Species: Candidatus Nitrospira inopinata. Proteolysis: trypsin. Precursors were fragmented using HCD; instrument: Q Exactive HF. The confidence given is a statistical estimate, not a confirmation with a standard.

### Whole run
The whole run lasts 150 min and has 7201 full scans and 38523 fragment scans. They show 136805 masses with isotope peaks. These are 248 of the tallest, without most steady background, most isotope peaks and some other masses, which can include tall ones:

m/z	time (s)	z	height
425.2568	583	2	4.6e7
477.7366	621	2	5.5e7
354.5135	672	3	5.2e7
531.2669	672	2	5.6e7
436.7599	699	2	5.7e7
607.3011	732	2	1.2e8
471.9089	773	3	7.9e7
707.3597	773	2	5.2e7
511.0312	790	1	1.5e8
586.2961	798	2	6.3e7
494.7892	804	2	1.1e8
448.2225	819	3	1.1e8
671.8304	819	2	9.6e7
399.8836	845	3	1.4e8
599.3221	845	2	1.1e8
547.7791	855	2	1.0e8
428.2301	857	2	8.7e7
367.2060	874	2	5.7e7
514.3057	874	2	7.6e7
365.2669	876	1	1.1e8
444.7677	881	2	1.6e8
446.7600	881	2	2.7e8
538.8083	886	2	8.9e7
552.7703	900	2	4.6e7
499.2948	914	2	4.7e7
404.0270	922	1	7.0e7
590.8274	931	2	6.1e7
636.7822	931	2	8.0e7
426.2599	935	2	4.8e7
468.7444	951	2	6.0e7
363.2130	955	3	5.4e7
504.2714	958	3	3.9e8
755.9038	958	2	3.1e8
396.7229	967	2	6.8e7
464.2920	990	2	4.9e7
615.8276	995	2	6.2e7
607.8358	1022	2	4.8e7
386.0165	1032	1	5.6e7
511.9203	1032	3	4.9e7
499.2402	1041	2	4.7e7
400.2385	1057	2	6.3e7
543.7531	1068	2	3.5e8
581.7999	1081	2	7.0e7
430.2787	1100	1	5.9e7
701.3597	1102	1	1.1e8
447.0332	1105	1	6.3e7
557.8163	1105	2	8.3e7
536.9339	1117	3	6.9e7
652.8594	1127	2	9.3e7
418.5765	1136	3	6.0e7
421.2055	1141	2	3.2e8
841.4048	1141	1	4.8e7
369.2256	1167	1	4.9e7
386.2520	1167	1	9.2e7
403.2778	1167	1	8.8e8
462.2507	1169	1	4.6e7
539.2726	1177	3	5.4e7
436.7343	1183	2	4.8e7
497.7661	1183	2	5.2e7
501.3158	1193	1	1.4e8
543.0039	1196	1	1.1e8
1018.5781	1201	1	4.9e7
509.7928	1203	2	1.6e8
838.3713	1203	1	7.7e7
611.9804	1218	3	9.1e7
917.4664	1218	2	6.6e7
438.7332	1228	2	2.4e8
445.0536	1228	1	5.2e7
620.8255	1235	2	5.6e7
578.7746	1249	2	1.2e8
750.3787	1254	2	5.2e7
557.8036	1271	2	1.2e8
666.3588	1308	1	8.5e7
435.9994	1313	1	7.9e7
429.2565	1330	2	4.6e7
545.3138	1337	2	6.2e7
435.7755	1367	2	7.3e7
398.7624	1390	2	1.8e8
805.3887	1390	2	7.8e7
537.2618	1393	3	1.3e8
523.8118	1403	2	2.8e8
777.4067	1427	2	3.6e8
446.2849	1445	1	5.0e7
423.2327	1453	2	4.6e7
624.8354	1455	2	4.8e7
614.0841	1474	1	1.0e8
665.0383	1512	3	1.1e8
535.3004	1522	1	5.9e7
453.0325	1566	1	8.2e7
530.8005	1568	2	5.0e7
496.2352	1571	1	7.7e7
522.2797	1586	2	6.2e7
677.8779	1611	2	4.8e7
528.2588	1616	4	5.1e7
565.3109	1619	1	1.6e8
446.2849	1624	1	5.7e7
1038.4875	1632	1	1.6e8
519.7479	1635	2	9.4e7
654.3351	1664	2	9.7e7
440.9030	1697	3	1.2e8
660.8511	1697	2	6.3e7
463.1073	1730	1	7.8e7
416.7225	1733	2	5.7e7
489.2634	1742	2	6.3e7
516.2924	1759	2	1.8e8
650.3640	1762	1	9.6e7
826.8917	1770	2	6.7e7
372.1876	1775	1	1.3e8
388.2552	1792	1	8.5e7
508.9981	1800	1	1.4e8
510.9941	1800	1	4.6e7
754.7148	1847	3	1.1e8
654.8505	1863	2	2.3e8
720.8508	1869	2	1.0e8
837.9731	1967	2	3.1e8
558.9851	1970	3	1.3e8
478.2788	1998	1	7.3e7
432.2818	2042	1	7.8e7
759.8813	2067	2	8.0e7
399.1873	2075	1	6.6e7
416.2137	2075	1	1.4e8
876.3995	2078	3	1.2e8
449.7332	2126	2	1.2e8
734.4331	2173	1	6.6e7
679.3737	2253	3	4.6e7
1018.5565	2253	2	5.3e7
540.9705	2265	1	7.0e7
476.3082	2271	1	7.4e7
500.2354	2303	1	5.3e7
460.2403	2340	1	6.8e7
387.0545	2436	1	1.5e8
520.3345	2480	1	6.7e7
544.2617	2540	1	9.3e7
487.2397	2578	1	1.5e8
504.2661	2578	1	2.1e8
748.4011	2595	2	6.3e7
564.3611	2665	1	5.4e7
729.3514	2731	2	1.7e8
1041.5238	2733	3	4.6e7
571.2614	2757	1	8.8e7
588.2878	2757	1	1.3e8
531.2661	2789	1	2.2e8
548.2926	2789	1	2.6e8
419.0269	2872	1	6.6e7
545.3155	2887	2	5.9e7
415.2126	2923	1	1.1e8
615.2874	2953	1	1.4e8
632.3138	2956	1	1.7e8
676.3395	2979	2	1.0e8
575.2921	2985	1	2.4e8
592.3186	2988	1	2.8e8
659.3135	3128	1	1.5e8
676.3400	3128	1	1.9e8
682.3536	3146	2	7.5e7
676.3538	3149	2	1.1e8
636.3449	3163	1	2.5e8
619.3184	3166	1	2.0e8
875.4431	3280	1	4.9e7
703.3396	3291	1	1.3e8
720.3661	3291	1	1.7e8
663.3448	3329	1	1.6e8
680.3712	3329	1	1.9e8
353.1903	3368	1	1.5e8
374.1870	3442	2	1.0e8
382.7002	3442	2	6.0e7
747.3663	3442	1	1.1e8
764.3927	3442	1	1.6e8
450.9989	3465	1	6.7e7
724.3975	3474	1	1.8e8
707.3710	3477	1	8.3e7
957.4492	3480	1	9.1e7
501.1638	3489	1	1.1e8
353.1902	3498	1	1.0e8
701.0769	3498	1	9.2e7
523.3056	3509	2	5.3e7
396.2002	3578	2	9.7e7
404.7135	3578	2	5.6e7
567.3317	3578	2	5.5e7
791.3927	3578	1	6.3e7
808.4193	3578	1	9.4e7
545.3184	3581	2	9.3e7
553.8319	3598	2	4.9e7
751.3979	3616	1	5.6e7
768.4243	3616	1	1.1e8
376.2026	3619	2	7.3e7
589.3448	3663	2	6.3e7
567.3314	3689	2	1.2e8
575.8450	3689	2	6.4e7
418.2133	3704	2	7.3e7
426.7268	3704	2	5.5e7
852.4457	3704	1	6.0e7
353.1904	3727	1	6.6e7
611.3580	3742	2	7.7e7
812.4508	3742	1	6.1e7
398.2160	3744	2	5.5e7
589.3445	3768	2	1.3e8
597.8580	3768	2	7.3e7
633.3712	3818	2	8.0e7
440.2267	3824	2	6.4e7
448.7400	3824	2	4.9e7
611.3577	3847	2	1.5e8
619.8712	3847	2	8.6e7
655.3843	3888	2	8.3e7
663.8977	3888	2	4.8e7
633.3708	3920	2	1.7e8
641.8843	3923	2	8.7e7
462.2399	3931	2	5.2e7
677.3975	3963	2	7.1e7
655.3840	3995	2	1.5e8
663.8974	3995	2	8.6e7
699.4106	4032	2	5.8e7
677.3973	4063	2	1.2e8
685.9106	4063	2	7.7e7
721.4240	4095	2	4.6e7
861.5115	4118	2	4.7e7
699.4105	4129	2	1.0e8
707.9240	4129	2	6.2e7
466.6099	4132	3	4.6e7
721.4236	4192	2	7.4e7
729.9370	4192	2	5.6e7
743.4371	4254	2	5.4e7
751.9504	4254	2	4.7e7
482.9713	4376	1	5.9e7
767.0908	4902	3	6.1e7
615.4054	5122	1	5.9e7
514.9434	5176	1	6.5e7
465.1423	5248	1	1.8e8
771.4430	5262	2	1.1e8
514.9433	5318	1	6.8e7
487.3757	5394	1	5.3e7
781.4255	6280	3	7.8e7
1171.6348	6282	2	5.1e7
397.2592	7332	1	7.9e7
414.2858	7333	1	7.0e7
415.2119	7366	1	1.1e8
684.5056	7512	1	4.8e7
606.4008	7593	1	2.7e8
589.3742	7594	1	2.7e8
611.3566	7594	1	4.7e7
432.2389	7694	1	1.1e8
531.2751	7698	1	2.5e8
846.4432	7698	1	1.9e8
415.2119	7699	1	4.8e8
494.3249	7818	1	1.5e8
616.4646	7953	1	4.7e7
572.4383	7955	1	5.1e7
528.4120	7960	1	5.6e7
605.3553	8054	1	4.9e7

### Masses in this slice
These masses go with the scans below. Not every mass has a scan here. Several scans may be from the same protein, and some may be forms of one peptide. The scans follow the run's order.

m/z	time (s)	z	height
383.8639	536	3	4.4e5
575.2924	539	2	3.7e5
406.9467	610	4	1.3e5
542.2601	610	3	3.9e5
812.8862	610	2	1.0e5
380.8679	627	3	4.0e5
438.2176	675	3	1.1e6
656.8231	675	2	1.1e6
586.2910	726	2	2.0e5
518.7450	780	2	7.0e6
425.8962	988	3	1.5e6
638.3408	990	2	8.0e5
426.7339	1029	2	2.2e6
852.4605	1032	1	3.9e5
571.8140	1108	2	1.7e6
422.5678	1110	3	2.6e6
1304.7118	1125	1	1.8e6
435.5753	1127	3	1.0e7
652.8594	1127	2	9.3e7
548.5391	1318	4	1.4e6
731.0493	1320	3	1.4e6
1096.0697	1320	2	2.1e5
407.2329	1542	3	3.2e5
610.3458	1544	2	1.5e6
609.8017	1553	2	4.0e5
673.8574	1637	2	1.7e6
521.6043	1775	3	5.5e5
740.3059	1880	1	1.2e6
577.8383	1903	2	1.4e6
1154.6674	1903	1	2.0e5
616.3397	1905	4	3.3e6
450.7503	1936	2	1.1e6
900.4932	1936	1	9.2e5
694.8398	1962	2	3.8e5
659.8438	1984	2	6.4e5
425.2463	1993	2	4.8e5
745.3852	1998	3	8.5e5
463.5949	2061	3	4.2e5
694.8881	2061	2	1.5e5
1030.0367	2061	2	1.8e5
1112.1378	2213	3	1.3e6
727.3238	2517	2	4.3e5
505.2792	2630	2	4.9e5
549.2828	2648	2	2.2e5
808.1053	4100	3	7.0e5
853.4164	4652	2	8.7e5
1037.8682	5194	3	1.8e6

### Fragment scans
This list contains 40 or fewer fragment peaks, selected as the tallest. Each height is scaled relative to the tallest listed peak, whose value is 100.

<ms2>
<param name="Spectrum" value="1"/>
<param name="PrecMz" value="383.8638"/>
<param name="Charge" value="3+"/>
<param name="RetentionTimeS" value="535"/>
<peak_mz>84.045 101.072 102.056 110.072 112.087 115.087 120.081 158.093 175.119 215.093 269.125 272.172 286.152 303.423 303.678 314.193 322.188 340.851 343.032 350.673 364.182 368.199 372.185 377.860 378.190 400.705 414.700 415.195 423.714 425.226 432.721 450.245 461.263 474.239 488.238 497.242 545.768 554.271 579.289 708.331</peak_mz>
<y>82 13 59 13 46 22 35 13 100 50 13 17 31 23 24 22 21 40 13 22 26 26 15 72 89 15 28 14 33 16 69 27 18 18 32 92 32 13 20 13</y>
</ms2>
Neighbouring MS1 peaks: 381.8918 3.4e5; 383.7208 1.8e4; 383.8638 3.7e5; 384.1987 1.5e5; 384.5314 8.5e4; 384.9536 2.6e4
Match: REREEQFR 99%
Assigned peaks: 84.045 (imm(E-H2O)) | 101.072 (imm(Q)) | 102.056 (imm(E)) | 112.087 (imm(R-NH3)) | 120.081 (imm(F)) | 158.093 (y1-NH3) | 175.119 (y1) | 269.125 (b2-NH3) | 286.152 (b2) | 322.188 (y2) | 350.673 (b5^2) | 377.860 (p-H2O^3) | 378.190 (p-NH3^3) | 414.700 (b6^2) | 415.195 (ERE internal) | 423.714 (y6-H2O^2) | 425.226 (b3-NH3) | 432.721 (y6^2) | 450.245 (y3) | 488.238 (b7^2) | 497.242 (y7^2) | 554.271 (b4-NH3) | 579.289 (y4) | 708.331 (y5)

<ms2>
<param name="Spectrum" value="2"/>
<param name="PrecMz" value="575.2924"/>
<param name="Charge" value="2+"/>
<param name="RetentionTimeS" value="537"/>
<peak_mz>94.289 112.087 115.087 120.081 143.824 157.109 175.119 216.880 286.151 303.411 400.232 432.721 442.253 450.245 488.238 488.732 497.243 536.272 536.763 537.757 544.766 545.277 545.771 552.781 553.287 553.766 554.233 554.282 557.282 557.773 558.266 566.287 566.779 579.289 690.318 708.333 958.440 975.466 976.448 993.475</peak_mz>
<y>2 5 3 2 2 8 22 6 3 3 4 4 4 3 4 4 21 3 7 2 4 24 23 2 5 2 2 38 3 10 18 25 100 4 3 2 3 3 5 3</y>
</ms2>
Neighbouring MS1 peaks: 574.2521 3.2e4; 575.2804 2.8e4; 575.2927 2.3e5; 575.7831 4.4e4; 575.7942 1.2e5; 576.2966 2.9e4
The same neutral mass as scan 1, at another charge and at about the same time. Recurring here: that scan's b2, b7^2, y1, y3, y4, y5, y6^2 and y7^2.
Match: REREEQFR 99%
Assigned peaks: 112.087 (imm(R-NH3)) | 120.081 (imm(F)) | 157.109 (y1-H2O) | 175.119 (y1) | 286.151 (b2) | 432.721 (y6^2) | 442.253 (b3) | 450.245 (y3) | 488.238 (b7^2) | 488.732 (y7-NH3^2) | 497.243 (y7^2) | 553.287 (b4-H2O) | 566.287 (p-H2O^2) | 566.779 (p-NH3^2) | 579.289 (y4) | 690.318 (y5-H2O) | 708.333 (y5) | 958.440 (b7-NH3) | 975.466 (b7) | 976.448 (y7-NH3) | 993.475 (y7)

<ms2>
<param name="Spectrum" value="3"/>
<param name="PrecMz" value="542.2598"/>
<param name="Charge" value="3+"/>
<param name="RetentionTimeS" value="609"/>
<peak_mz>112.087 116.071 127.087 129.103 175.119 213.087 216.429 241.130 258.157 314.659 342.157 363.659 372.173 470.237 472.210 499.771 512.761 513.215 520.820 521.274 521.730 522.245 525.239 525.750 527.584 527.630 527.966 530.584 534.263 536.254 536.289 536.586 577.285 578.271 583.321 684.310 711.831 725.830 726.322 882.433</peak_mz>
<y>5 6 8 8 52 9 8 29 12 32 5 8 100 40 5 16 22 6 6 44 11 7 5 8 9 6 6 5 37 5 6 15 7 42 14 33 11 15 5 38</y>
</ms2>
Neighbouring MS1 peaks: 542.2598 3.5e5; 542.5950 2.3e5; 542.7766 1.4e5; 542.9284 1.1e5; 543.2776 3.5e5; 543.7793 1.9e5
Match: TRPDIPSDDRC[+57.0215]HR 99%
Assigned peaks: 112.087 (imm(R-NH3)) | 175.119 (y1) | 213.087 (PD internal) | 241.130 (b2-NH3) | 258.157 (b2) | 314.659 (y4^2) | 363.659 (y5-NH3^2) | 372.173 (y5^2) | 470.237 (b4) | 472.210 (y3) | 513.215 (y8-NH3^2) | 521.730 (y8^2) | 536.254 (p-H2O^3) | 536.586 (p-NH3^3) | 577.285 (b10^2) | 578.271 (y9^2) | 583.321 (b5) | 684.310 (y11^2) | 725.830 (b12^2) | 882.433 (b8)

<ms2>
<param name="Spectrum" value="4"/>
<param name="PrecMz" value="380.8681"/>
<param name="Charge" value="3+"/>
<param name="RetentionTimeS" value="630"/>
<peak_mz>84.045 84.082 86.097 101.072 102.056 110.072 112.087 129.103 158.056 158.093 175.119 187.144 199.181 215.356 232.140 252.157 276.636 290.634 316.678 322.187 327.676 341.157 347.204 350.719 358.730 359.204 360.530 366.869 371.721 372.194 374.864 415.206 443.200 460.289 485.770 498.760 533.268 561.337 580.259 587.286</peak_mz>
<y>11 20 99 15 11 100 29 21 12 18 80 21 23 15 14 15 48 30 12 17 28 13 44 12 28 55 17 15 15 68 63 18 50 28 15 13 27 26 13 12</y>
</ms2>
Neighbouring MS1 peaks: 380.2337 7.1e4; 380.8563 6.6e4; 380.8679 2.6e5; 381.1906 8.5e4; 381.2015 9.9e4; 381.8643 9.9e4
Match: [+43.0058]-DRGAHTLTAR 50%
Assigned peaks: 86.097 (imm(L/I)) | 110.072 (imm(H)) | 112.087 (imm(R-NH3)) | 158.093 (y1-NH3) | 175.119 (y1) | 290.634 (b5^2) | 341.157 (b6^2) | 347.204 (y3) | 374.864 (p-H2O^3) | 415.206 (a4) | 443.200 (b4) | 460.289 (y4) | 561.337 (y5) | 580.259 (b5)

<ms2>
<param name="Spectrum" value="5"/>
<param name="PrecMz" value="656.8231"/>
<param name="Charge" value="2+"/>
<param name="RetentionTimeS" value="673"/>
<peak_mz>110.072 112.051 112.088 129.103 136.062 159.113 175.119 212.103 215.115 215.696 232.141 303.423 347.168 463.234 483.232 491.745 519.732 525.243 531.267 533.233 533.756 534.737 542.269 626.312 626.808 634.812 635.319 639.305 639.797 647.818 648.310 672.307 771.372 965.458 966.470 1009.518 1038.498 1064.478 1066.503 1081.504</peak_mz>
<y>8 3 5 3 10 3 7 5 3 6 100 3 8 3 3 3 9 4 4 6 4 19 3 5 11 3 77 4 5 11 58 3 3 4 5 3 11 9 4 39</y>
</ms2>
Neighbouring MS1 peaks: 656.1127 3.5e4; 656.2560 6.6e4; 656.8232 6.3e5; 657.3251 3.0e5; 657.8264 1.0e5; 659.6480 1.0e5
Match: [+43.0058]-SVTGHVRGEDGR 90%
Assigned peaks: 110.072 (imm(H)) | 112.088 (imm(R-NH3)) | 175.119 (y1) | 212.103 (b2-H2O) | 215.115 (y2-NH3) | 232.141 (y2) | 347.168 (y3) | 463.234 (y8^2) | 483.232 (y9-NH3^2) | 491.745 (y9^2) | 525.243 (b5) | 533.233 (y5) | 533.756 (y10-NH3^2) | 542.269 (y10^2) | 647.818 (p-H2O^2) | 648.310 (p-NH3^2) | 672.307 (y6-NH3) | 771.372 (y7-NH3) | 965.458 (y9-NH3) | 966.470 (b9) | 1064.478 (b10-NH3) | 1066.503 (y10-NH3) | 1081.504 (b10)

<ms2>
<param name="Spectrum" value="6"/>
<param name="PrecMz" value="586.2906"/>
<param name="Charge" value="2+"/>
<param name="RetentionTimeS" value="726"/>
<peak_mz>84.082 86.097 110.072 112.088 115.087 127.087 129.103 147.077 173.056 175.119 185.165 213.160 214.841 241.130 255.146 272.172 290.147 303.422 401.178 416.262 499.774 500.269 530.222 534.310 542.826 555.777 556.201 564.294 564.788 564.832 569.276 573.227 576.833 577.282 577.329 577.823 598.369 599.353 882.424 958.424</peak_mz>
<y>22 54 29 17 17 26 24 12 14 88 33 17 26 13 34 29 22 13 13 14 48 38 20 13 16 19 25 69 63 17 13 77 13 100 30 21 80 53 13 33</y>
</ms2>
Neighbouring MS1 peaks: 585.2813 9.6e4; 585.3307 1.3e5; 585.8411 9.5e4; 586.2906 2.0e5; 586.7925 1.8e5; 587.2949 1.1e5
Match: no reliable match

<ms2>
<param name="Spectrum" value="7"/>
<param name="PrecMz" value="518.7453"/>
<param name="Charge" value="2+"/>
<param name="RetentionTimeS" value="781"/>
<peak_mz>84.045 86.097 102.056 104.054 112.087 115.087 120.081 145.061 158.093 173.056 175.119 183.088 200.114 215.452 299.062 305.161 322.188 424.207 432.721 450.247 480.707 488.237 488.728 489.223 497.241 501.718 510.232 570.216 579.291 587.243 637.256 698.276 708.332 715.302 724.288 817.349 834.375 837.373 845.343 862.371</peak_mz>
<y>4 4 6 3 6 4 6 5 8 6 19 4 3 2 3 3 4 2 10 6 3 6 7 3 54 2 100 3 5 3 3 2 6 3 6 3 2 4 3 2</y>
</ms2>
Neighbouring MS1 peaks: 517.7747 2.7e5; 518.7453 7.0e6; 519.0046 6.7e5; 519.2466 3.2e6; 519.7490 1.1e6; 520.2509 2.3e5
Against scan 1, this peptide measures about 113.09 Da lighter. Recurring here: scan 1's y1, y2, y3, y4, y5 and y6^2. Moved by the same mass: scan 1's b2 to 173.056 (b1 here).
Match: [+43.0058]-EREEQFR 85%
Assigned peaks: 84.045 (imm(E-H2O)) | 102.056 (imm(E)) | 112.087 (imm(R-NH3)) | 120.081 (imm(F)) | 145.061 (a1) | 158.093 (y1-NH3) | 173.056 (b1) | 175.119 (y1) | 305.161 (y2-NH3) | 322.188 (y2) | 424.207 (y6-NH3^2) | 432.721 (y6^2) | 450.247 (y3) | 510.232 (p-NH3^2) | 570.216 (b4-NH3) | 579.291 (y4) | 587.243 (b4) | 698.276 (b5-NH3) | 708.332 (y5) | 715.302 (b5) | 834.375 (a6) | 845.343 (b6-NH3) | 862.371 (b6)

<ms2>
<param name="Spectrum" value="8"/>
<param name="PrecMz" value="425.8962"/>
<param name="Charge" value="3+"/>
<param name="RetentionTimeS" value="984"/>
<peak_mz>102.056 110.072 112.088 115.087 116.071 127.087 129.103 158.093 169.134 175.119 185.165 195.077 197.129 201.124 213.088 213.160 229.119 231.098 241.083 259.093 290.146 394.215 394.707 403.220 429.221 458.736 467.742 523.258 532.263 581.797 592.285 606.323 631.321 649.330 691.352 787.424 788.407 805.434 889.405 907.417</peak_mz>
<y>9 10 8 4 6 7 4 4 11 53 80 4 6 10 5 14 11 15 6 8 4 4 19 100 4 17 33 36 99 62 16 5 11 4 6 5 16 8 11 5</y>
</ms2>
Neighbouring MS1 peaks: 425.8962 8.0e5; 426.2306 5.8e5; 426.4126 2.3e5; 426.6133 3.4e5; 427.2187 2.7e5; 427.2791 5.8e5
Match: LVEEPVYRDR 99%
Assigned peaks: 102.056 (imm(E)) | 112.088 (imm(R-NH3)) | 158.093 (y1-NH3) | 169.134 (PV-CO internal) | 175.119 (y1) | 185.165 (a2) | 197.129 (PV internal) | 201.124 (VE-CO internal) | 213.160 (b2) | 229.119 (VE internal) | 231.098 (EE-CO internal) | 241.083 (EE-H2O internal) | 259.093 (EE internal) | 290.146 (y2) | 394.215 (y6-H2O^2) | 394.707 (y6-NH3^2) | 403.220 (y6^2) | 429.221 (y3-NH3) | 458.736 (y7-H2O^2) | 467.742 (y7^2) | 523.258 (y8-H2O^2) | 532.263 (y8^2) | 581.797 (y9^2) | 592.285 (y4-NH3) | 631.321 (PVYRD internal) | 691.352 (y5-NH3) | 787.424 (y6-H2O) | 788.407 (y6-NH3) | 805.434 (y6)

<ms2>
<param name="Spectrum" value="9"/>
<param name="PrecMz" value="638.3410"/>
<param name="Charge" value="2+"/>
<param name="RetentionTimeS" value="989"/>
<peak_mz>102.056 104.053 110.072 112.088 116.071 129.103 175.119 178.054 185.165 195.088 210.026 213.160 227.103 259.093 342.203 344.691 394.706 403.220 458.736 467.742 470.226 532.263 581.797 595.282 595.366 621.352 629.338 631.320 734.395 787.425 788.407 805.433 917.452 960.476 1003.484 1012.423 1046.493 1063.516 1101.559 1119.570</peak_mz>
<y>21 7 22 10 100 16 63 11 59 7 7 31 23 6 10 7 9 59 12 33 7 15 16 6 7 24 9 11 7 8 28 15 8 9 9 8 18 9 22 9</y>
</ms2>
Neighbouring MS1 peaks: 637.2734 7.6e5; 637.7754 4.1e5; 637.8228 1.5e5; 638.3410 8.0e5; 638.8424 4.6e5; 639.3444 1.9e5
Same neutral mass as scan 8, in a different charge state and at about the same time. Recurring here: that scan's b2, y1, y6, y6^2, y7^2, y8^2 and y9^2.
Match: LVEEPVYRDR 99%
Assigned peaks: 102.056 (imm(E)) | 112.088 (imm(R-NH3)) | 175.119 (y1) | 185.165 (a2) | 213.160 (b2) | 227.103 (EP internal) | 259.093 (EE internal) | 342.203 (b3) | 394.706 (y6-NH3^2) | 403.220 (y6^2) | 458.736 (y7-H2O^2) | 467.742 (y7^2) | 532.263 (y8^2) | 581.797 (y9^2) | 629.338 (p-H2O^2) | 631.320 (PVYRD internal) | 787.425 (y6-H2O) | 788.407 (y6-NH3) | 805.433 (y6) | 917.452 (y7-NH3) | 1046.493 (y8-NH3) | 1063.516 (y8) | 1101.559 (b9)

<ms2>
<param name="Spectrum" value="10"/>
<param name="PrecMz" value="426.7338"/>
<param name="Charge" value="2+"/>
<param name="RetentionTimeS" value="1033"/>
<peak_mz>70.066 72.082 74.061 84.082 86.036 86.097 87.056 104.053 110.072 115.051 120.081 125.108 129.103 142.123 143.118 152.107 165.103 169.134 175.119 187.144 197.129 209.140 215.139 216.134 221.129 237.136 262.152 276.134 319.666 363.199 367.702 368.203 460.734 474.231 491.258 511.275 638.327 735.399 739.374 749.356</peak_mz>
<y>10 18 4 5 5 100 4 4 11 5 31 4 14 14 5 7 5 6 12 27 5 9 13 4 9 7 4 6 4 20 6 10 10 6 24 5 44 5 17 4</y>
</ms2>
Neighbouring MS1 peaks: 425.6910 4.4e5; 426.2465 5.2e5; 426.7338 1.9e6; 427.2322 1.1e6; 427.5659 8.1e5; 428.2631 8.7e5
Match: LTFQTSR 95%
Assigned peaks: 74.061 (imm(T)) | 86.097 (imm(L/I)) | 120.081 (imm(F)) | 175.119 (y1) | 187.144 (a2) | 197.129 (b2-H2O) | 215.139 (b2) | 262.152 (y2) | 276.134 (FQ internal) | 319.666 (y5^2) | 363.199 (y3) | 474.231 (y4-NH3) | 491.258 (y4) | 638.327 (y5) | 739.374 (y6)

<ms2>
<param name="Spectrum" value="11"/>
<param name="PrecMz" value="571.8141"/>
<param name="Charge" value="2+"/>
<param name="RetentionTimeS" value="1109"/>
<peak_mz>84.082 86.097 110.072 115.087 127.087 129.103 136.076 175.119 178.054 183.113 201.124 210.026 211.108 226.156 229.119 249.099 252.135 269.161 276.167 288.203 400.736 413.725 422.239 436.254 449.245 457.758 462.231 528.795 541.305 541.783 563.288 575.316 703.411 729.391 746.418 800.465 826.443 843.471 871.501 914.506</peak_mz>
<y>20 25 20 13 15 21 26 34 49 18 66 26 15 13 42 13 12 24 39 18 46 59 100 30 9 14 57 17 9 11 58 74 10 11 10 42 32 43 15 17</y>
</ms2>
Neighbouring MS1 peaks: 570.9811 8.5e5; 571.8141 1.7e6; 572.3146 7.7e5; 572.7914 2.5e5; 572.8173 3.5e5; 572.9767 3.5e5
Match: EVAPK[+43.0058]IGETR 90%
Assigned peaks: 86.097 (imm(L/I)) | 175.119 (y1) | 201.124 (a2) | 211.108 (b2-H2O) | 229.119 (b2) | 269.161 (PK[+43.0058] internal) | 276.167 (y2) | 413.725 (y7-NH3^2) | 422.239 (y7^2) | 449.245 (y8-NH3^2) | 457.758 (y8^2) | 462.231 (y4) | 575.316 (y5) | 729.391 (y6-NH3) | 746.418 (y6) | 826.443 (y7-NH3) | 843.471 (y7) | 914.506 (y8)

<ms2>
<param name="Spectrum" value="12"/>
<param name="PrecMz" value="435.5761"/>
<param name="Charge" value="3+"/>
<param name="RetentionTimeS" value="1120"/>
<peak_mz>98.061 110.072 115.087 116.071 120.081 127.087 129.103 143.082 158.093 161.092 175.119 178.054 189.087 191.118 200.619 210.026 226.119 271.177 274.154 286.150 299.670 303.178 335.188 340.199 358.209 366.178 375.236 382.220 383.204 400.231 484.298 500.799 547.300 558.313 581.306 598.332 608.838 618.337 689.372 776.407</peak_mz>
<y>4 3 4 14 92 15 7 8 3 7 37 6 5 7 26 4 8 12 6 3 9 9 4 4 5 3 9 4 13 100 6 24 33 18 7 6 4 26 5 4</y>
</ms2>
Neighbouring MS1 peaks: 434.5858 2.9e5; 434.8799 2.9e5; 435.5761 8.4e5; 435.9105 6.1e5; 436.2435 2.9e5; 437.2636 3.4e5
Match: STDLRENITVR at M+1 90%
Assigned peaks: 158.093 (y1-NH3) | 161.092 (a2) | 175.119 (y1) | 189.087 (b2) | 358.209 (y3-NH3) | 375.236 (y3) | 500.799 (y8^2) | 558.313 (y9^2) | 608.838 (y10^2)

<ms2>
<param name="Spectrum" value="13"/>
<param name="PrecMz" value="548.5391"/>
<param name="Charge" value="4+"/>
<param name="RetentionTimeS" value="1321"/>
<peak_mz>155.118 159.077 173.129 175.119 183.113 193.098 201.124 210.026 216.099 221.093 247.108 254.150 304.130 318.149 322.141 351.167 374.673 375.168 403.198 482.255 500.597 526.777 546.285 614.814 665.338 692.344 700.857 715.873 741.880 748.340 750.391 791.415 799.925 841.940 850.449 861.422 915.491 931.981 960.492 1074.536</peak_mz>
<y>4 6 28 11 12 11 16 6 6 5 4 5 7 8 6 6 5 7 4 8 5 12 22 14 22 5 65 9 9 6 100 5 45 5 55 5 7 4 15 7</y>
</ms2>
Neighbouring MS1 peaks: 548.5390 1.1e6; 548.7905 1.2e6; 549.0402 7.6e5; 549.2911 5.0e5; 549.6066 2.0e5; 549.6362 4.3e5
Match: LSAGYTVVATHPTRGEVYNR 99%
Assigned peaks: 159.077 (SA internal) | 173.129 (a2) | 175.119 (y1) | 183.113 (b2-H2O) | 193.098 (GY-CO internal) | 201.124 (b2) | 216.099 (SAG internal) | 221.093 (GY internal) | 254.150 (b3-H2O) | 304.130 (GYT-H2O internal) | 322.141 (GYT internal) | 500.597 (y13^3) | 546.285 (y9^2) | 614.814 (y10^2) | 665.338 (y11^2) | 692.344 (y12-NH3^2) | 700.857 (y12^2) | 741.880 (y13-NH3^2) | 750.391 (y13^2) | 799.925 (y14^2) | 841.940 (y15-NH3^2) | 850.449 (y15^2) | 931.981 (y16^2) | 960.492 (y17^2) | 1074.536 (y9-NH3)

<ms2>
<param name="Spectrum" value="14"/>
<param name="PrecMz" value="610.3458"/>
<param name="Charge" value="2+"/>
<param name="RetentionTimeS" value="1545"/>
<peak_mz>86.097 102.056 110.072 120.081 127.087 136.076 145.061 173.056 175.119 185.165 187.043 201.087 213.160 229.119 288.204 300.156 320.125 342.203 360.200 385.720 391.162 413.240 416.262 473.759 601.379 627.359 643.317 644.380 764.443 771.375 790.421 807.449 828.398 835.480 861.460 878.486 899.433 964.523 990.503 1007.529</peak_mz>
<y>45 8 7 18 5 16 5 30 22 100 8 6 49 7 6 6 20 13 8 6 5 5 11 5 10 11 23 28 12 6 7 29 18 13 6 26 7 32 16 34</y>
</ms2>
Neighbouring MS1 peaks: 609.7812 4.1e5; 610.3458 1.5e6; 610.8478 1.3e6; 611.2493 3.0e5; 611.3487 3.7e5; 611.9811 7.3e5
Match: LVEAYGK[+43.0058]QLR 90%
Assigned peaks: 86.097 (imm(L/I)) | 102.056 (imm(E)) | 136.076 (imm(Y)) | 175.119 (y1) | 185.165 (a2) | 201.087 (EA internal) | 213.160 (b2) | 229.119 (VE internal) | 288.204 (y2) | 300.156 (VEA internal) | 342.203 (b3) | 413.240 (b4) | 416.262 (y3) | 627.359 (y5-NH3) | 644.380 (y5) | 790.421 (y6-NH3) | 807.449 (y6) | 861.460 (y7-NH3) | 878.486 (y7) | 990.503 (y8-NH3) | 1007.529 (y8)

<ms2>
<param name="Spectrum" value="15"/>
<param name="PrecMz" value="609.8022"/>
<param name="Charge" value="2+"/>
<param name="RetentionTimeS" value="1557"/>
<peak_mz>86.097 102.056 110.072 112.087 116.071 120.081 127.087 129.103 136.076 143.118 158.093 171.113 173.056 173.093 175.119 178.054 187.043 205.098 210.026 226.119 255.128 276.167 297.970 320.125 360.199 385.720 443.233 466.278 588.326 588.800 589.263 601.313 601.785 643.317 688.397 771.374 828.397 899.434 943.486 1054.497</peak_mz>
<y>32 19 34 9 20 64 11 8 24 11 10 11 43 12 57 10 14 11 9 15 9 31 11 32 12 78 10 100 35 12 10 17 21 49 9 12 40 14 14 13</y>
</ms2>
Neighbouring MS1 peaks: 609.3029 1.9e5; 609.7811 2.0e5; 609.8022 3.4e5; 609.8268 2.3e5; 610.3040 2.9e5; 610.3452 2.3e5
Match: FGEDYRIYR 45% or YPGATFDPPPR at M+1 10%
The fragments do not clearly separate these candidates.
Assigned peaks for the first candidate: 86.097 (imm(L/I)) | 102.056 (imm(E)) | 112.087 (imm(R-NH3)) | 120.081 (imm(F)) | 136.076 (imm(Y)) | 158.093 (y1-NH3) | 175.119 (y1) | 205.098 (b2) | 385.720 (y5^2) | 443.233 (y6^2) | 1054.497 (y8-NH3)

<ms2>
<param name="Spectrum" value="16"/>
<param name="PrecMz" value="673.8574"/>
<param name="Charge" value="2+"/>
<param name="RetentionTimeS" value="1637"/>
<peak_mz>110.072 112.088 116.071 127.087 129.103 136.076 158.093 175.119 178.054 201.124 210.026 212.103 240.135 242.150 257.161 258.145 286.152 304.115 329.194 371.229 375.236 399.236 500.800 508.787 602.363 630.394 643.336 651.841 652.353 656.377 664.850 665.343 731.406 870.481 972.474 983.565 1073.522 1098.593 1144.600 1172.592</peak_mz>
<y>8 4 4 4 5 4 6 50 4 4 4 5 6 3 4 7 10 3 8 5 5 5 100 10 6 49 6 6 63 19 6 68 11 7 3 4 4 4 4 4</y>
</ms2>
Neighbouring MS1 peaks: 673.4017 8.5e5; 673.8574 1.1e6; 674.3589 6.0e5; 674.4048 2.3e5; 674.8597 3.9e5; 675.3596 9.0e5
Match: [+43.0058]-STDLRENITVR 80%
Assigned peaks: 112.088 (imm(R-NH3)) | 158.093 (y1-NH3) | 175.119 (y1) | 201.124 (TV internal) | 257.161 (y2-NH3) | 286.152 (RE internal) | 375.236 (y3) | 399.236 (LRE internal) | 500.800 (y8^2) | 602.363 (y5) | 664.850 (p-H2O^2) | 665.343 (p-NH3^2) | 731.406 (y6) | 870.481 (y7-NH3) | 972.474 (b8) | 983.565 (y8-NH3) | 1073.522 (b9) | 1098.593 (y9-NH3) | 1144.600 (a10) | 1172.592 (b10)

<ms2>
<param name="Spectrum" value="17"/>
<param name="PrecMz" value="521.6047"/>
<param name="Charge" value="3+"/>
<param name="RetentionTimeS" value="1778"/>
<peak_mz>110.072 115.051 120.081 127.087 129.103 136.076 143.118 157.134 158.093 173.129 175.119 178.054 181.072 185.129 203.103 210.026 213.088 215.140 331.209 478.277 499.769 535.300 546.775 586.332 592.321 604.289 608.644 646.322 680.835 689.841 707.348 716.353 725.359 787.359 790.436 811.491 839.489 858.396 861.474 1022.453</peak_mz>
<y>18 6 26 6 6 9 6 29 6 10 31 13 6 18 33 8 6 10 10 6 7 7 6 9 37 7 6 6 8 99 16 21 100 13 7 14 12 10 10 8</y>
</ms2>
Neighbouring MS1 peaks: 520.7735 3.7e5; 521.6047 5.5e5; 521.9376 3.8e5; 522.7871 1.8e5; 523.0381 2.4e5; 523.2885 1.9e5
Match: IASIRDAEDGGFGVR 99%
Assigned peaks: 115.051 (GG internal) | 120.081 (imm(F)) | 157.134 (a2) | 158.093 (y1-NH3) | 175.119 (y1) | 185.129 (b2) | 331.209 (y3) | 478.277 (y4) | 535.300 (y5) | 592.321 (y6) | 646.322 (y12^2) | 680.835 (y13-H2O^2) | 689.841 (y13^2) | 707.348 (y7) | 716.353 (y14-H2O^2) | 725.359 (y14^2) | 1022.453 (y10)

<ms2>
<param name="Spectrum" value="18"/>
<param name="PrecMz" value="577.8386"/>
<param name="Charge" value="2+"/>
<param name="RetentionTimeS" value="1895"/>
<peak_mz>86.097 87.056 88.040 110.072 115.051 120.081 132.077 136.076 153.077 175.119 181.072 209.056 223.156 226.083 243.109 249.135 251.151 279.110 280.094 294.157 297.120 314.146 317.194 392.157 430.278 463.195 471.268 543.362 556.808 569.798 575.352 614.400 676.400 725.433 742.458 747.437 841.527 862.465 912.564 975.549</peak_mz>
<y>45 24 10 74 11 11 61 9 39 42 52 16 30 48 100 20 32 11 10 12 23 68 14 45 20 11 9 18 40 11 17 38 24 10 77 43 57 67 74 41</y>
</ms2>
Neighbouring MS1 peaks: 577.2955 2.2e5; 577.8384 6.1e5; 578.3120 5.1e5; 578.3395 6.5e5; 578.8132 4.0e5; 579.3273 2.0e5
Match: NQAVQAILAAR 99%
Assigned peaks: 86.097 (imm(L/I)) | 87.056 (a1) | 175.119 (y1) | 226.083 (b2-NH3) | 243.109 (b2) | 297.120 (b3-NH3) | 314.146 (b3) | 317.194 (y3) | 430.278 (y4) | 543.362 (y5) | 614.400 (y6) | 725.433 (y7-NH3) | 742.458 (y7) | 841.527 (y8) | 912.564 (y9)

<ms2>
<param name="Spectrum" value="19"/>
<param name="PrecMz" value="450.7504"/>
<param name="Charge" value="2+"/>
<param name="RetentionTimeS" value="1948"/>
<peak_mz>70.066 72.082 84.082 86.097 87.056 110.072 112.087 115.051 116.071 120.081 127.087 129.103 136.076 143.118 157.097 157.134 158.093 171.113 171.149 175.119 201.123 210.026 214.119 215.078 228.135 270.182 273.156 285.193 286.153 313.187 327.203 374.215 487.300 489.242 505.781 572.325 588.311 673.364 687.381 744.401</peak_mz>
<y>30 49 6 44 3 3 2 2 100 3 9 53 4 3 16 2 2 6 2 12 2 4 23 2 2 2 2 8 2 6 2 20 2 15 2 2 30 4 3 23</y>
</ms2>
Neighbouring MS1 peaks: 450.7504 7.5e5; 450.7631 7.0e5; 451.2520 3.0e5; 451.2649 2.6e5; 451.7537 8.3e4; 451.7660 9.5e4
Match: [+43.0058]-IGVVDAQR 90%
Assigned peaks: 72.082 (imm(V)) | 86.097 (imm(L/I)) | 112.087 (imm(R-NH3)) | 129.103 (a1) | 157.097 (b1) | 158.093 (y1-NH3) | 175.119 (y1) | 214.119 (b2) | 285.193 (a3) | 286.153 (y2-NH3) | 313.187 (b3) | 374.215 (y3) | 489.242 (y4) | 588.311 (y5) | 687.381 (y6) | 744.401 (y7)

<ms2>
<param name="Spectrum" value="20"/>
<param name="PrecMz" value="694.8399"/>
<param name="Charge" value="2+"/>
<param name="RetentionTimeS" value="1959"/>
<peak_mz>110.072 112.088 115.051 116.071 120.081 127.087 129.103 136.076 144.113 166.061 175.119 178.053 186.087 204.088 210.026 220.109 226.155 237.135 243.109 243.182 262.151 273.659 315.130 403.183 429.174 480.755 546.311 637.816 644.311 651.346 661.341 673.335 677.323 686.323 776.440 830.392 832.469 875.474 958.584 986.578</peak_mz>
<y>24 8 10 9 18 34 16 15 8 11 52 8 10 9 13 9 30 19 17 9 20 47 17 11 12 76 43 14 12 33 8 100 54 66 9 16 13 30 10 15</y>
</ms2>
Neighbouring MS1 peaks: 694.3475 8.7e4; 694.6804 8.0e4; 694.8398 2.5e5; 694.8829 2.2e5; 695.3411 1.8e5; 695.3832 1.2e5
Match: [+43.0058]-AAGADLWDGSARR 90%
Assigned peaks: 112.088 (imm(R-NH3)) | 115.051 (b1) | 175.119 (y1) | 186.087 (b2) | 243.109 (b3) | 315.130 (AGAD internal) | 429.174 (b5) | 480.755 (y8^2) | 546.311 (y5) | 637.816 (y12^2) | 644.311 (y6-NH3) | 661.341 (y6) | 686.323 (p-NH3^2) | 830.392 (y7-NH3)

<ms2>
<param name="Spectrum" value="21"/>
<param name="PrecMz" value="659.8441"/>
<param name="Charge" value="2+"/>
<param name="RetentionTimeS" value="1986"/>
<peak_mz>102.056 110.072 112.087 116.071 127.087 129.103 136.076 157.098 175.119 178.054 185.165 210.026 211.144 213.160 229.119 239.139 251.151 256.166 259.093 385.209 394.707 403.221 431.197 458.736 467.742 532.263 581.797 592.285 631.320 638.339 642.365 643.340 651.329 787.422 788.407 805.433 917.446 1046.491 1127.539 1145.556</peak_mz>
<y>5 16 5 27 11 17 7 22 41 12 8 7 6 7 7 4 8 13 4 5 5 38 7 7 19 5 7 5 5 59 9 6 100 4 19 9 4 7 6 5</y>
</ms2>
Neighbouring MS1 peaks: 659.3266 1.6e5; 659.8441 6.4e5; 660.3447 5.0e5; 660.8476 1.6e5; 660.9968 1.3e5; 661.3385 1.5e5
Compared with scan 9, this peptide measures about 43.01 Da heavier. The peaks in common include scan 9's y1, y6, y6^2, y7^2, y8^2 and y9^2. Moved by the same mass: scan 9's b2 to 256.166, b3 to 385.209.
Match: [+43.0058]-LVEEPVYRDR 85%
Assigned peaks: 102.056 (imm(E)) | 112.087 (imm(R-NH3)) | 129.103 (a1) | 136.076 (imm(Y)) | 157.098 (b1) | 175.119 (y1) | 229.119 (VE internal) | 256.166 (b2) | 259.093 (EE internal) | 385.209 (b3) | 394.707 (y6-NH3^2) | 403.221 (y6^2) | 458.736 (y7-H2O^2) | 467.742 (y7^2) | 532.263 (y8^2) | 581.797 (y9^2) | 592.285 (y4-NH3) | 631.320 (PVYRD internal) | 651.329 (p-NH3^2) | 787.422 (y6-H2O) | 788.407 (y6-NH3) | 805.433 (y6) | 917.446 (y7-NH3) | 1046.491 (y8-NH3) | 1127.539 (b9-NH3) | 1145.556 (y9-NH3)

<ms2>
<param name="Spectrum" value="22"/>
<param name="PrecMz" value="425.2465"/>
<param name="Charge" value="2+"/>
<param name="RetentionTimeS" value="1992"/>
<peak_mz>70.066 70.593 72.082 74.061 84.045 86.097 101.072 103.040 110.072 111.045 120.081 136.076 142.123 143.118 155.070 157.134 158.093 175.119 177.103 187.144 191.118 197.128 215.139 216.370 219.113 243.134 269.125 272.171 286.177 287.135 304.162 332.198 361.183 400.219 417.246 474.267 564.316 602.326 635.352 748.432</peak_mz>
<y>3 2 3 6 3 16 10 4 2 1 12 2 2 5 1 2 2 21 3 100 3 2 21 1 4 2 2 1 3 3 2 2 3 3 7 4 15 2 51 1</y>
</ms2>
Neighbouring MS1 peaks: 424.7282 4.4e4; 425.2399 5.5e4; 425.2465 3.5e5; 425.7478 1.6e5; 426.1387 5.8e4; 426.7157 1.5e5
Match: TLAFLER 99%
Assigned peaks: 74.061 (a1) | 84.045 (imm(E-H2O)) | 86.097 (imm(L/I)) | 120.081 (imm(F)) | 158.093 (y1-NH3) | 175.119 (y1) | 187.144 (a2) | 191.118 (AF-CO internal) | 197.128 (b2-H2O) | 215.139 (b2) | 219.113 (AF internal) | 243.134 (LE internal) | 286.177 (b3) | 287.135 (y2-NH3) | 304.162 (y2) | 332.198 (LAF internal) | 400.219 (y3-NH3) | 417.246 (y3) | 564.316 (y4) | 635.352 (y5) | 748.432 (y6)

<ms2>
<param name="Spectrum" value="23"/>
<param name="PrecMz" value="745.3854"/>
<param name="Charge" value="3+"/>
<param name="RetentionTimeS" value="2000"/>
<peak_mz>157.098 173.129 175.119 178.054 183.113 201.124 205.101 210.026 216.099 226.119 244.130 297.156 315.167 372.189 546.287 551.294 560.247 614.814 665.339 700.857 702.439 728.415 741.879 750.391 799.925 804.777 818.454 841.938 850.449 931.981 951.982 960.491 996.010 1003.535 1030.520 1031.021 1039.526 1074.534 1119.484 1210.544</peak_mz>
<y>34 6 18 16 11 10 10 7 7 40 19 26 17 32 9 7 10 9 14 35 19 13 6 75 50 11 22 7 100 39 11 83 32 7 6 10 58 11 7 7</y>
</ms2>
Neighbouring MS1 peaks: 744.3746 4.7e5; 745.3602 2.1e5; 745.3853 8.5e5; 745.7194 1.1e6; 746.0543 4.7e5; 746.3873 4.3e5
Against scan 13, the neutral mass is about 43.01 Da heavier. Recurring here: scan 13's y10^2, y11^2, y12^2, y13^2, y14^2, y15^2, y16^2 and y17^2. Moved by the same mass: that scan's b2 to 244.130.
Match: [+43.0058]-LSAGYTVVATHPTRGEVYNR 90%
Assigned peaks: 157.098 (b1) | 173.129 (TV-CO internal) | 175.119 (y1) | 183.113 (TV-H2O internal) | 201.124 (TV internal) | 216.099 (SAG internal) | 226.119 (b2-H2O) | 244.130 (b2) | 297.156 (b3-H2O) | 315.167 (b3) | 372.189 (b4) | 546.287 (y9^2) | 551.294 (y4) | 614.814 (y10^2) | 665.339 (y11^2) | 700.857 (y12^2) | 741.879 (y13-NH3^2) | 750.391 (y13^2) | 799.925 (y14^2) | 841.938 (y15-NH3^2) | 850.449 (y15^2) | 931.981 (y16^2) | 951.982 (y17-NH3^2) | 960.491 (y17^2) | 996.010 (y18^2) | 1030.520 (b19^2) | 1031.021 (y19-NH3^2) | 1039.526 (y19^2) | 1074.534 (y9-NH3)

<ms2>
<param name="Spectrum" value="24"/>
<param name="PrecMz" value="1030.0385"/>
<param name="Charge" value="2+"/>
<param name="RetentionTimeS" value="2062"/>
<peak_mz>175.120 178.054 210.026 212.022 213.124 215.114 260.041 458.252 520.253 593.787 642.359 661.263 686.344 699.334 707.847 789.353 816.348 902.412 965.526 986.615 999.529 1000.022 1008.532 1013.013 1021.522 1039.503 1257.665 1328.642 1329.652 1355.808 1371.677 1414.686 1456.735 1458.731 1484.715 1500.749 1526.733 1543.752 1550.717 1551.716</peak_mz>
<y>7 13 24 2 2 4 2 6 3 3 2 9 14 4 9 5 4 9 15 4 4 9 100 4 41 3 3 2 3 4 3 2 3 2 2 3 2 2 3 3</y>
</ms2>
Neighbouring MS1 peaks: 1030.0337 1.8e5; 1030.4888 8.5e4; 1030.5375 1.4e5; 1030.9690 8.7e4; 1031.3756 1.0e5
Match: RMEEDLVK[+43.0058]QSSVLSPAAR 35%
Assigned peaks: 175.120 (y1) | 661.263 (b5) | 1021.522 (p-NH3^2) | 1328.642 (b11-H2O) | 1329.652 (b11-H2O M+1)

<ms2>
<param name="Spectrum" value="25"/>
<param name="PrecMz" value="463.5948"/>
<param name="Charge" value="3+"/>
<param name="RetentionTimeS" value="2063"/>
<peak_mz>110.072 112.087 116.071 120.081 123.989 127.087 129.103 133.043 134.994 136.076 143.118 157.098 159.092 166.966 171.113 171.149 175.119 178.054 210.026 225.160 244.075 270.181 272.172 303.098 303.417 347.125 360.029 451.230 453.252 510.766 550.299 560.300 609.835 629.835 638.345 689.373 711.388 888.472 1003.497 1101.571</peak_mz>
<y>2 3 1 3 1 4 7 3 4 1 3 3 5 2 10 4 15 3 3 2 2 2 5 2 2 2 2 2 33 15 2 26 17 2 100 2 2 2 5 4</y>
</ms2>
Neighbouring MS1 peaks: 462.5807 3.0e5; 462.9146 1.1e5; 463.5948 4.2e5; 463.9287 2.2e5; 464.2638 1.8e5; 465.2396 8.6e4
Match: IGVVDAQRVFER 99%
Assigned peaks: 112.087 (imm(R-NH3)) | 120.081 (imm(F)) | 129.103 (GV-CO internal) | 143.118 (a2) | 157.098 (GV internal) | 171.113 (b2) | 175.119 (y1) | 270.181 (b3) | 451.230 (y3) | 453.252 (y7^2) | 510.766 (y8^2) | 550.299 (y4) | 560.300 (y9^2) | 609.835 (y10^2) | 629.835 (y11-NH3^2) | 638.345 (y11^2) | 689.373 (y5-NH3) | 888.472 (y7-NH3) | 1003.497 (y8-NH3)

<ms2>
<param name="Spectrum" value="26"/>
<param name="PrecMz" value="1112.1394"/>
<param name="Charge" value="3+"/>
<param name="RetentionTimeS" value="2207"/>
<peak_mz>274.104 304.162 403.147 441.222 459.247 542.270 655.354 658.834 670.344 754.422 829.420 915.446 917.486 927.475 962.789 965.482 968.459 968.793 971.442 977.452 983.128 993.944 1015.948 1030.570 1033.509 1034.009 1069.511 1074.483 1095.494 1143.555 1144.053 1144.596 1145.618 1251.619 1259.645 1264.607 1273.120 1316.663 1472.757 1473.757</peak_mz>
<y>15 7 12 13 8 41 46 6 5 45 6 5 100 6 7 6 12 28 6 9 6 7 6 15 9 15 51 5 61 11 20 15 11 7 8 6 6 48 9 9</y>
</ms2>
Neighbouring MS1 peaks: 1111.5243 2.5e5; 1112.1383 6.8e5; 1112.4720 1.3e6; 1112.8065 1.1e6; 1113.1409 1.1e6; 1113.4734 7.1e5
Match: no reliable match

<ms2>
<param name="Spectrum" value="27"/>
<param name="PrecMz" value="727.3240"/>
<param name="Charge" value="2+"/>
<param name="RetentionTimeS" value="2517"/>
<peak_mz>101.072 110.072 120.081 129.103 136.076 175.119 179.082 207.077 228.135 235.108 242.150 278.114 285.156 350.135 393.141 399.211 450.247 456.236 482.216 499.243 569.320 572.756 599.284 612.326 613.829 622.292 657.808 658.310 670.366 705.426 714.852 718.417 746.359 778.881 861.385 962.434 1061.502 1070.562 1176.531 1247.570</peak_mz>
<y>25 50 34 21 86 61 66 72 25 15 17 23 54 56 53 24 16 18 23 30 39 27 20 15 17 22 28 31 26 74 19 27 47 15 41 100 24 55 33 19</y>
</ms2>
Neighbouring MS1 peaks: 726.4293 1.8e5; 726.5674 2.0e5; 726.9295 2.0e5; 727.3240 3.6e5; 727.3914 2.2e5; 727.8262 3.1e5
Match: [+43.0058]-YADVTDFAESHR 90%
Assigned peaks: 110.072 (imm(H)) | 120.081 (imm(F)) | 136.076 (imm(Y)) | 175.119 (y1) | 179.082 (a1) | 207.077 (b1) | 278.114 (b2) | 393.141 (b3) | 399.211 (y3) | 746.359 (y6) | 861.385 (y7) | 962.434 (y8) | 1061.502 (y9) | 1176.531 (y10) | 1247.570 (y11)

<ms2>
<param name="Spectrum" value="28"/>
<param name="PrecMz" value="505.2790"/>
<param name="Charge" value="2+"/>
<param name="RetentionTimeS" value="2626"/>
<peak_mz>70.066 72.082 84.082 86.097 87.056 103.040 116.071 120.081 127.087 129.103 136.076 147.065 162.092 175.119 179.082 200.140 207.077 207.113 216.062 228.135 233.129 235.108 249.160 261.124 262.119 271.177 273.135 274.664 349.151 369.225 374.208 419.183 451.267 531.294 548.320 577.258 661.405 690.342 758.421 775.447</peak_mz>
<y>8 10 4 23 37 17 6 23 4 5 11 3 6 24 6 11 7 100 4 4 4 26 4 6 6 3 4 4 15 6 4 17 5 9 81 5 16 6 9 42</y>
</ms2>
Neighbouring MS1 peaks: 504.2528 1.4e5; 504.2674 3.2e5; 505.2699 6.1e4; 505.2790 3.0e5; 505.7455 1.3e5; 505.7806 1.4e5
Match: SFNLPYLR 99%
Assigned peaks: 70.066 (imm(P)) | 86.097 (imm(L/I)) | 87.056 (imm(N)) | 120.081 (imm(F)) | 136.076 (imm(Y)) | 175.119 (y1) | 200.140 (NL-CO internal) | 207.113 (a2) | 228.135 (NL internal) | 233.129 (PY-CO internal) | 235.108 (b2) | 261.124 (PY internal) | 262.119 (FN internal) | 271.177 (y2-NH3) | 274.664 (y4^2) | 349.151 (b3) | 374.208 (LPY internal) | 451.267 (y3) | 531.294 (y4-NH3) | 548.320 (y4) | 661.405 (y5) | 758.421 (y6-NH3) | 775.447 (y6)

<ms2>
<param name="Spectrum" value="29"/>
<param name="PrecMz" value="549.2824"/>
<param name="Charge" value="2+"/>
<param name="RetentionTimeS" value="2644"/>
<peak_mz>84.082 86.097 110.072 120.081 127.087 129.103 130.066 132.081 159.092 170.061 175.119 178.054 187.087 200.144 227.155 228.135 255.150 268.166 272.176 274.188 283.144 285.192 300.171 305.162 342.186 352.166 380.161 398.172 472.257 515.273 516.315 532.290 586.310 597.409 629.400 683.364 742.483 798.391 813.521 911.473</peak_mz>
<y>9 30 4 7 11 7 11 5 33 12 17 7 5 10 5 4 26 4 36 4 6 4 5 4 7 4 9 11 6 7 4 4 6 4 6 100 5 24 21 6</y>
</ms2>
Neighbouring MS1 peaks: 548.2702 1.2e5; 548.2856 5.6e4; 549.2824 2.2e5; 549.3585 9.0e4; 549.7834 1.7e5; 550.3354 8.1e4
Match: WLDPAGPWR 99%
Assigned peaks: 86.097 (imm(L/I)) | 159.092 (imm(W)) | 175.119 (y1) | 272.176 (a2) | 300.171 (b2) | 342.186 (y6^2) | 515.273 (y4) | 586.310 (y5) | 683.364 (y6) | 798.391 (y7) | 911.473 (y8)

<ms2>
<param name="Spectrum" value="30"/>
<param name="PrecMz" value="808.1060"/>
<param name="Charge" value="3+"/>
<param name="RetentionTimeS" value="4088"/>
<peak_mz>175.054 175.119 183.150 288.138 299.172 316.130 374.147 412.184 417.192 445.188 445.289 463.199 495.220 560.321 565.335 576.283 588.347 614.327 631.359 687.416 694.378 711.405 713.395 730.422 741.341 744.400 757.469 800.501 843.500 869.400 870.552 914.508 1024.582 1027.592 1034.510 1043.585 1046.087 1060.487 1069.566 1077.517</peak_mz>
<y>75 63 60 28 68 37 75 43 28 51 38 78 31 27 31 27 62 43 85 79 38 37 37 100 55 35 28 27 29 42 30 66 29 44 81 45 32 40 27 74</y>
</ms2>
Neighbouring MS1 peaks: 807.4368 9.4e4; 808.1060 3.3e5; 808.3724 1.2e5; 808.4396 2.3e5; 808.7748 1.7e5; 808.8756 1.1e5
Match: IANIGLEPGEQTLDQLVADVK[+43.0058]R 40%
Assigned peaks: 175.119 (y1) | 299.172 (b3) | 412.184 (PGEQ internal) | 445.289 (y3) | 560.321 (y4) | 565.335 (b6-NH3) | 614.327 (y5-NH3) | 631.359 (y5) | 694.378 (b7-NH3) | 711.405 (b7) | 713.395 (y6-NH3) | 730.422 (y6) | 843.500 (y7) | 1069.566 (y9-NH3)

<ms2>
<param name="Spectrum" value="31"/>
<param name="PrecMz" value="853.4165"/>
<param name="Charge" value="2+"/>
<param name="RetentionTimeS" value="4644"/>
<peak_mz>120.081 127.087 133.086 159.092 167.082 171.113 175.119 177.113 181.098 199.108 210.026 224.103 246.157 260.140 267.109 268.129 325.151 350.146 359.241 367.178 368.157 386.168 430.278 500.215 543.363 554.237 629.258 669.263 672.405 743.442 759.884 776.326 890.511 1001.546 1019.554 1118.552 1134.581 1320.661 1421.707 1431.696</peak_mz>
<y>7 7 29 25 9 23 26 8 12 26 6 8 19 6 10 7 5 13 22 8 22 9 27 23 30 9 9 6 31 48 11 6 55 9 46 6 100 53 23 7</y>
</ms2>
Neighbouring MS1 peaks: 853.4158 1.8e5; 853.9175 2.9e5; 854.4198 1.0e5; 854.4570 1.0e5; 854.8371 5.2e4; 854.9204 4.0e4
Match: [+43.0058]-GSPTWDEFAELALAR 85%
Assigned peaks: 120.081 (imm(F)) | 159.092 (imm(W)) | 171.113 (PT-CO internal) | 175.119 (y1) | 181.098 (PT-H2O internal) | 199.108 (PT internal) | 246.157 (y2) | 267.109 (b3-H2O) | 359.241 (y3) | 368.157 (b4-H2O) | 386.168 (b4) | 430.278 (y4) | 500.215 (PTWD internal) | 543.363 (y5) | 554.237 (b5-H2O) | 629.258 (PTWDE internal) | 669.263 (b6-H2O) | 672.405 (y6) | 743.442 (y7) | 759.884 (y13^2) | 776.326 (PTWDEF internal) | 890.511 (y8) | 1001.546 (y9-H2O) | 1019.554 (y9) | 1134.581 (y10) | 1320.661 (y11) | 1421.707 (y12)

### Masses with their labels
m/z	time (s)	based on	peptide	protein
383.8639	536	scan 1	REREEQFR	Putative Outer membrane chaperone Skp (A0A0S4KUM4)
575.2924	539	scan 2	REREEQFR	Putative Outer membrane chaperone Skp (A0A0S4KUM4)
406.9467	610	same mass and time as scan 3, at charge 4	TRPDIPSDDRC[+57.0215]HR	OmpA-like domain-containing protein (A0A0S4KR14)
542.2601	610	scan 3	TRPDIPSDDRC[+57.0215]HR	OmpA-like domain-containing protein (A0A0S4KR14)
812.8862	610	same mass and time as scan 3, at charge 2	TRPDIPSDDRC[+57.0215]HR	OmpA-like domain-containing protein (A0A0S4KR14)
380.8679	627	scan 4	[+43.0058]-DRGAHTLTAR (uncertain)	OmpA-like domain-containing protein (A0A0S4KR14), if the peptide is right
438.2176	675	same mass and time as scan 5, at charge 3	[+43.0058]-SVTGHVRGEDGR	TldD/PmbA family protein (A0A0S4KRE1)
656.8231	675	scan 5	[+43.0058]-SVTGHVRGEDGR	TldD/PmbA family protein (A0A0S4KRE1)
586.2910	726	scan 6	unassigned	-
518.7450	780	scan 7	[+43.0058]-EREEQFR	Putative Outer membrane chaperone Skp (A0A0S4KUM4)
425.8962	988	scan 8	LVEEPVYRDR	TldD/PmbA family protein (A0A0S4KRE1)
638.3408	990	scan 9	LVEEPVYRDR	TldD/PmbA family protein (A0A0S4KRE1)
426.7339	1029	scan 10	LTFQTSR	OmpA-like domain-containing protein (A0A0S4KR14)
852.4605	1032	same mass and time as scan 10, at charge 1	LTFQTSR	OmpA-like domain-containing protein (A0A0S4KR14)
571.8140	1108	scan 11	EVAPK[+43.0058]IGETR	TldD/PmbA family protein (A0A0S4KRE1)
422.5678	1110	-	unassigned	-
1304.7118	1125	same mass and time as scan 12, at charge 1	STDLRENITVR at M+1	OmpA-like domain-containing protein (A0A0S4KR14)
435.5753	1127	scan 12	STDLRENITVR at M+1	OmpA-like domain-containing protein (A0A0S4KR14)
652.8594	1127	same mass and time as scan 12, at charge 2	STDLRENITVR at M+1	OmpA-like domain-containing protein (A0A0S4KR14)
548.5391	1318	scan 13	LSAGYTVVATHPTRGEVYNR	OmpA-like domain-containing protein (A0A0S4KR14)
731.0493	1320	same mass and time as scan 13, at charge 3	LSAGYTVVATHPTRGEVYNR	OmpA-like domain-containing protein (A0A0S4KR14)
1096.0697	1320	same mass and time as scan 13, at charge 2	LSAGYTVVATHPTRGEVYNR	OmpA-like domain-containing protein (A0A0S4KR14)
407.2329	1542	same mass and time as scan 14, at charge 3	LVEAYGK[+43.0058]QLR	OmpA-like domain-containing protein (A0A0S4KR14)
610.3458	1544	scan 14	LVEAYGK[+43.0058]QLR	OmpA-like domain-containing protein (A0A0S4KR14)
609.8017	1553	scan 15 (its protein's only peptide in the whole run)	FGEDYRIYR (only a guess)	Uncharacterized protein (A0A0S4KR50), if the peptide is right (rests on one peptide)
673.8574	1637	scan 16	[+43.0058]-STDLRENITVR (uncertain)	OmpA-like domain-containing protein (A0A0S4KR14), if the peptide is right
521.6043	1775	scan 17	IASIRDAEDGGFGVR	TldD/PmbA family protein (A0A0S4KRE1)
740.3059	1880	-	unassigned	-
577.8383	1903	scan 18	NQAVQAILAAR	OmpA-like domain-containing protein (A0A0S4KR14)
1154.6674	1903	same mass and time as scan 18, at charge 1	NQAVQAILAAR	OmpA-like domain-containing protein (A0A0S4KR14)
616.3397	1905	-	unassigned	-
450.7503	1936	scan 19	[+43.0058]-IGVVDAQR	Putative Outer membrane chaperone Skp (A0A0S4KUM4)
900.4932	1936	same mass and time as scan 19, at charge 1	[+43.0058]-IGVVDAQR	Putative Outer membrane chaperone Skp (A0A0S4KUM4)
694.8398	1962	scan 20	[+43.0058]-AAGADLWDGSARR	OmpA-like domain-containing protein (A0A0S4KR14)
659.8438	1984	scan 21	[+43.0058]-LVEEPVYRDR	TldD/PmbA family protein (A0A0S4KRE1)
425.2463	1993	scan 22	TLAFLER	OmpA-like domain-containing protein (A0A0S4KR14)
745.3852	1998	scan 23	[+43.0058]-LSAGYTVVATHPTRGEVYNR	OmpA-like domain-containing protein (A0A0S4KR14)
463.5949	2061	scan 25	IGVVDAQRVFER	Putative Outer membrane chaperone Skp (A0A0S4KUM4)
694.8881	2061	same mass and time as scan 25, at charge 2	IGVVDAQRVFER	Putative Outer membrane chaperone Skp (A0A0S4KUM4)
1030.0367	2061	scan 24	RMEEDLVK[+43.0058]QSSVLSPAAR (only a guess)	Putative Outer membrane chaperone Skp (A0A0S4KUM4), if the peptide is right
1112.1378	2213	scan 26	unassigned	-
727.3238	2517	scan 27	[+43.0058]-YADVTDFAESHR	OmpA-like domain-containing protein (A0A0S4KR14)
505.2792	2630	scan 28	SFNLPYLR	TldD/PmbA family protein (A0A0S4KRE1)
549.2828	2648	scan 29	WLDPAGPWR	OmpA-like domain-containing protein (A0A0S4KR14)
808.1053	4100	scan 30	IANIGLEPGEQTLDQLVADVK[+43.0058]R (only a guess)	TldD/PmbA family protein (A0A0S4KRE1), if the peptide is right
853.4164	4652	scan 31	[+43.0058]-GSPTWDEFAELALAR	TldD/PmbA family protein (A0A0S4KRE1)
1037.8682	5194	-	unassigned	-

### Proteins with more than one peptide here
- Scans 1, 2, 7, 19 and 25: 4 peptides of Putative Outer membrane chaperone Skp (NITINOP_3136, A0A0S4KUM4, Candidatus Nitrospira). These scans cover residues 42-53 and 102-109 of its 188 residues. Scan 24 may belong here too.
- Scans 3, 10, 12, 13, 14, 18, 20, 22, 23, 27 and 29: 10 peptides of OmpA-like domain-containing protein (NITINOP_1832, A0A0S4KR14, Candidatus Nitrospira). These scans cover residues 382-394, 607-617, 1598-1608, 1873-1885, 1985-1993, 2092-2111, 2163-2172, 2268-2286 and 2422-2428 of its 2472 residues. Scans 4 and 16 may belong here too.
- Scans 5, 8, 9, 11, 17, 21, 28 and 31: 6 peptides of TldD/PmbA family protein (NITINOP_0809, A0A0S4KRE1, Candidatus Nitrospira). These scans cover residues 2-16, 32-58, 102-111, 194-201 and 334-343 of its 485 residues. Scan 30 may belong here too.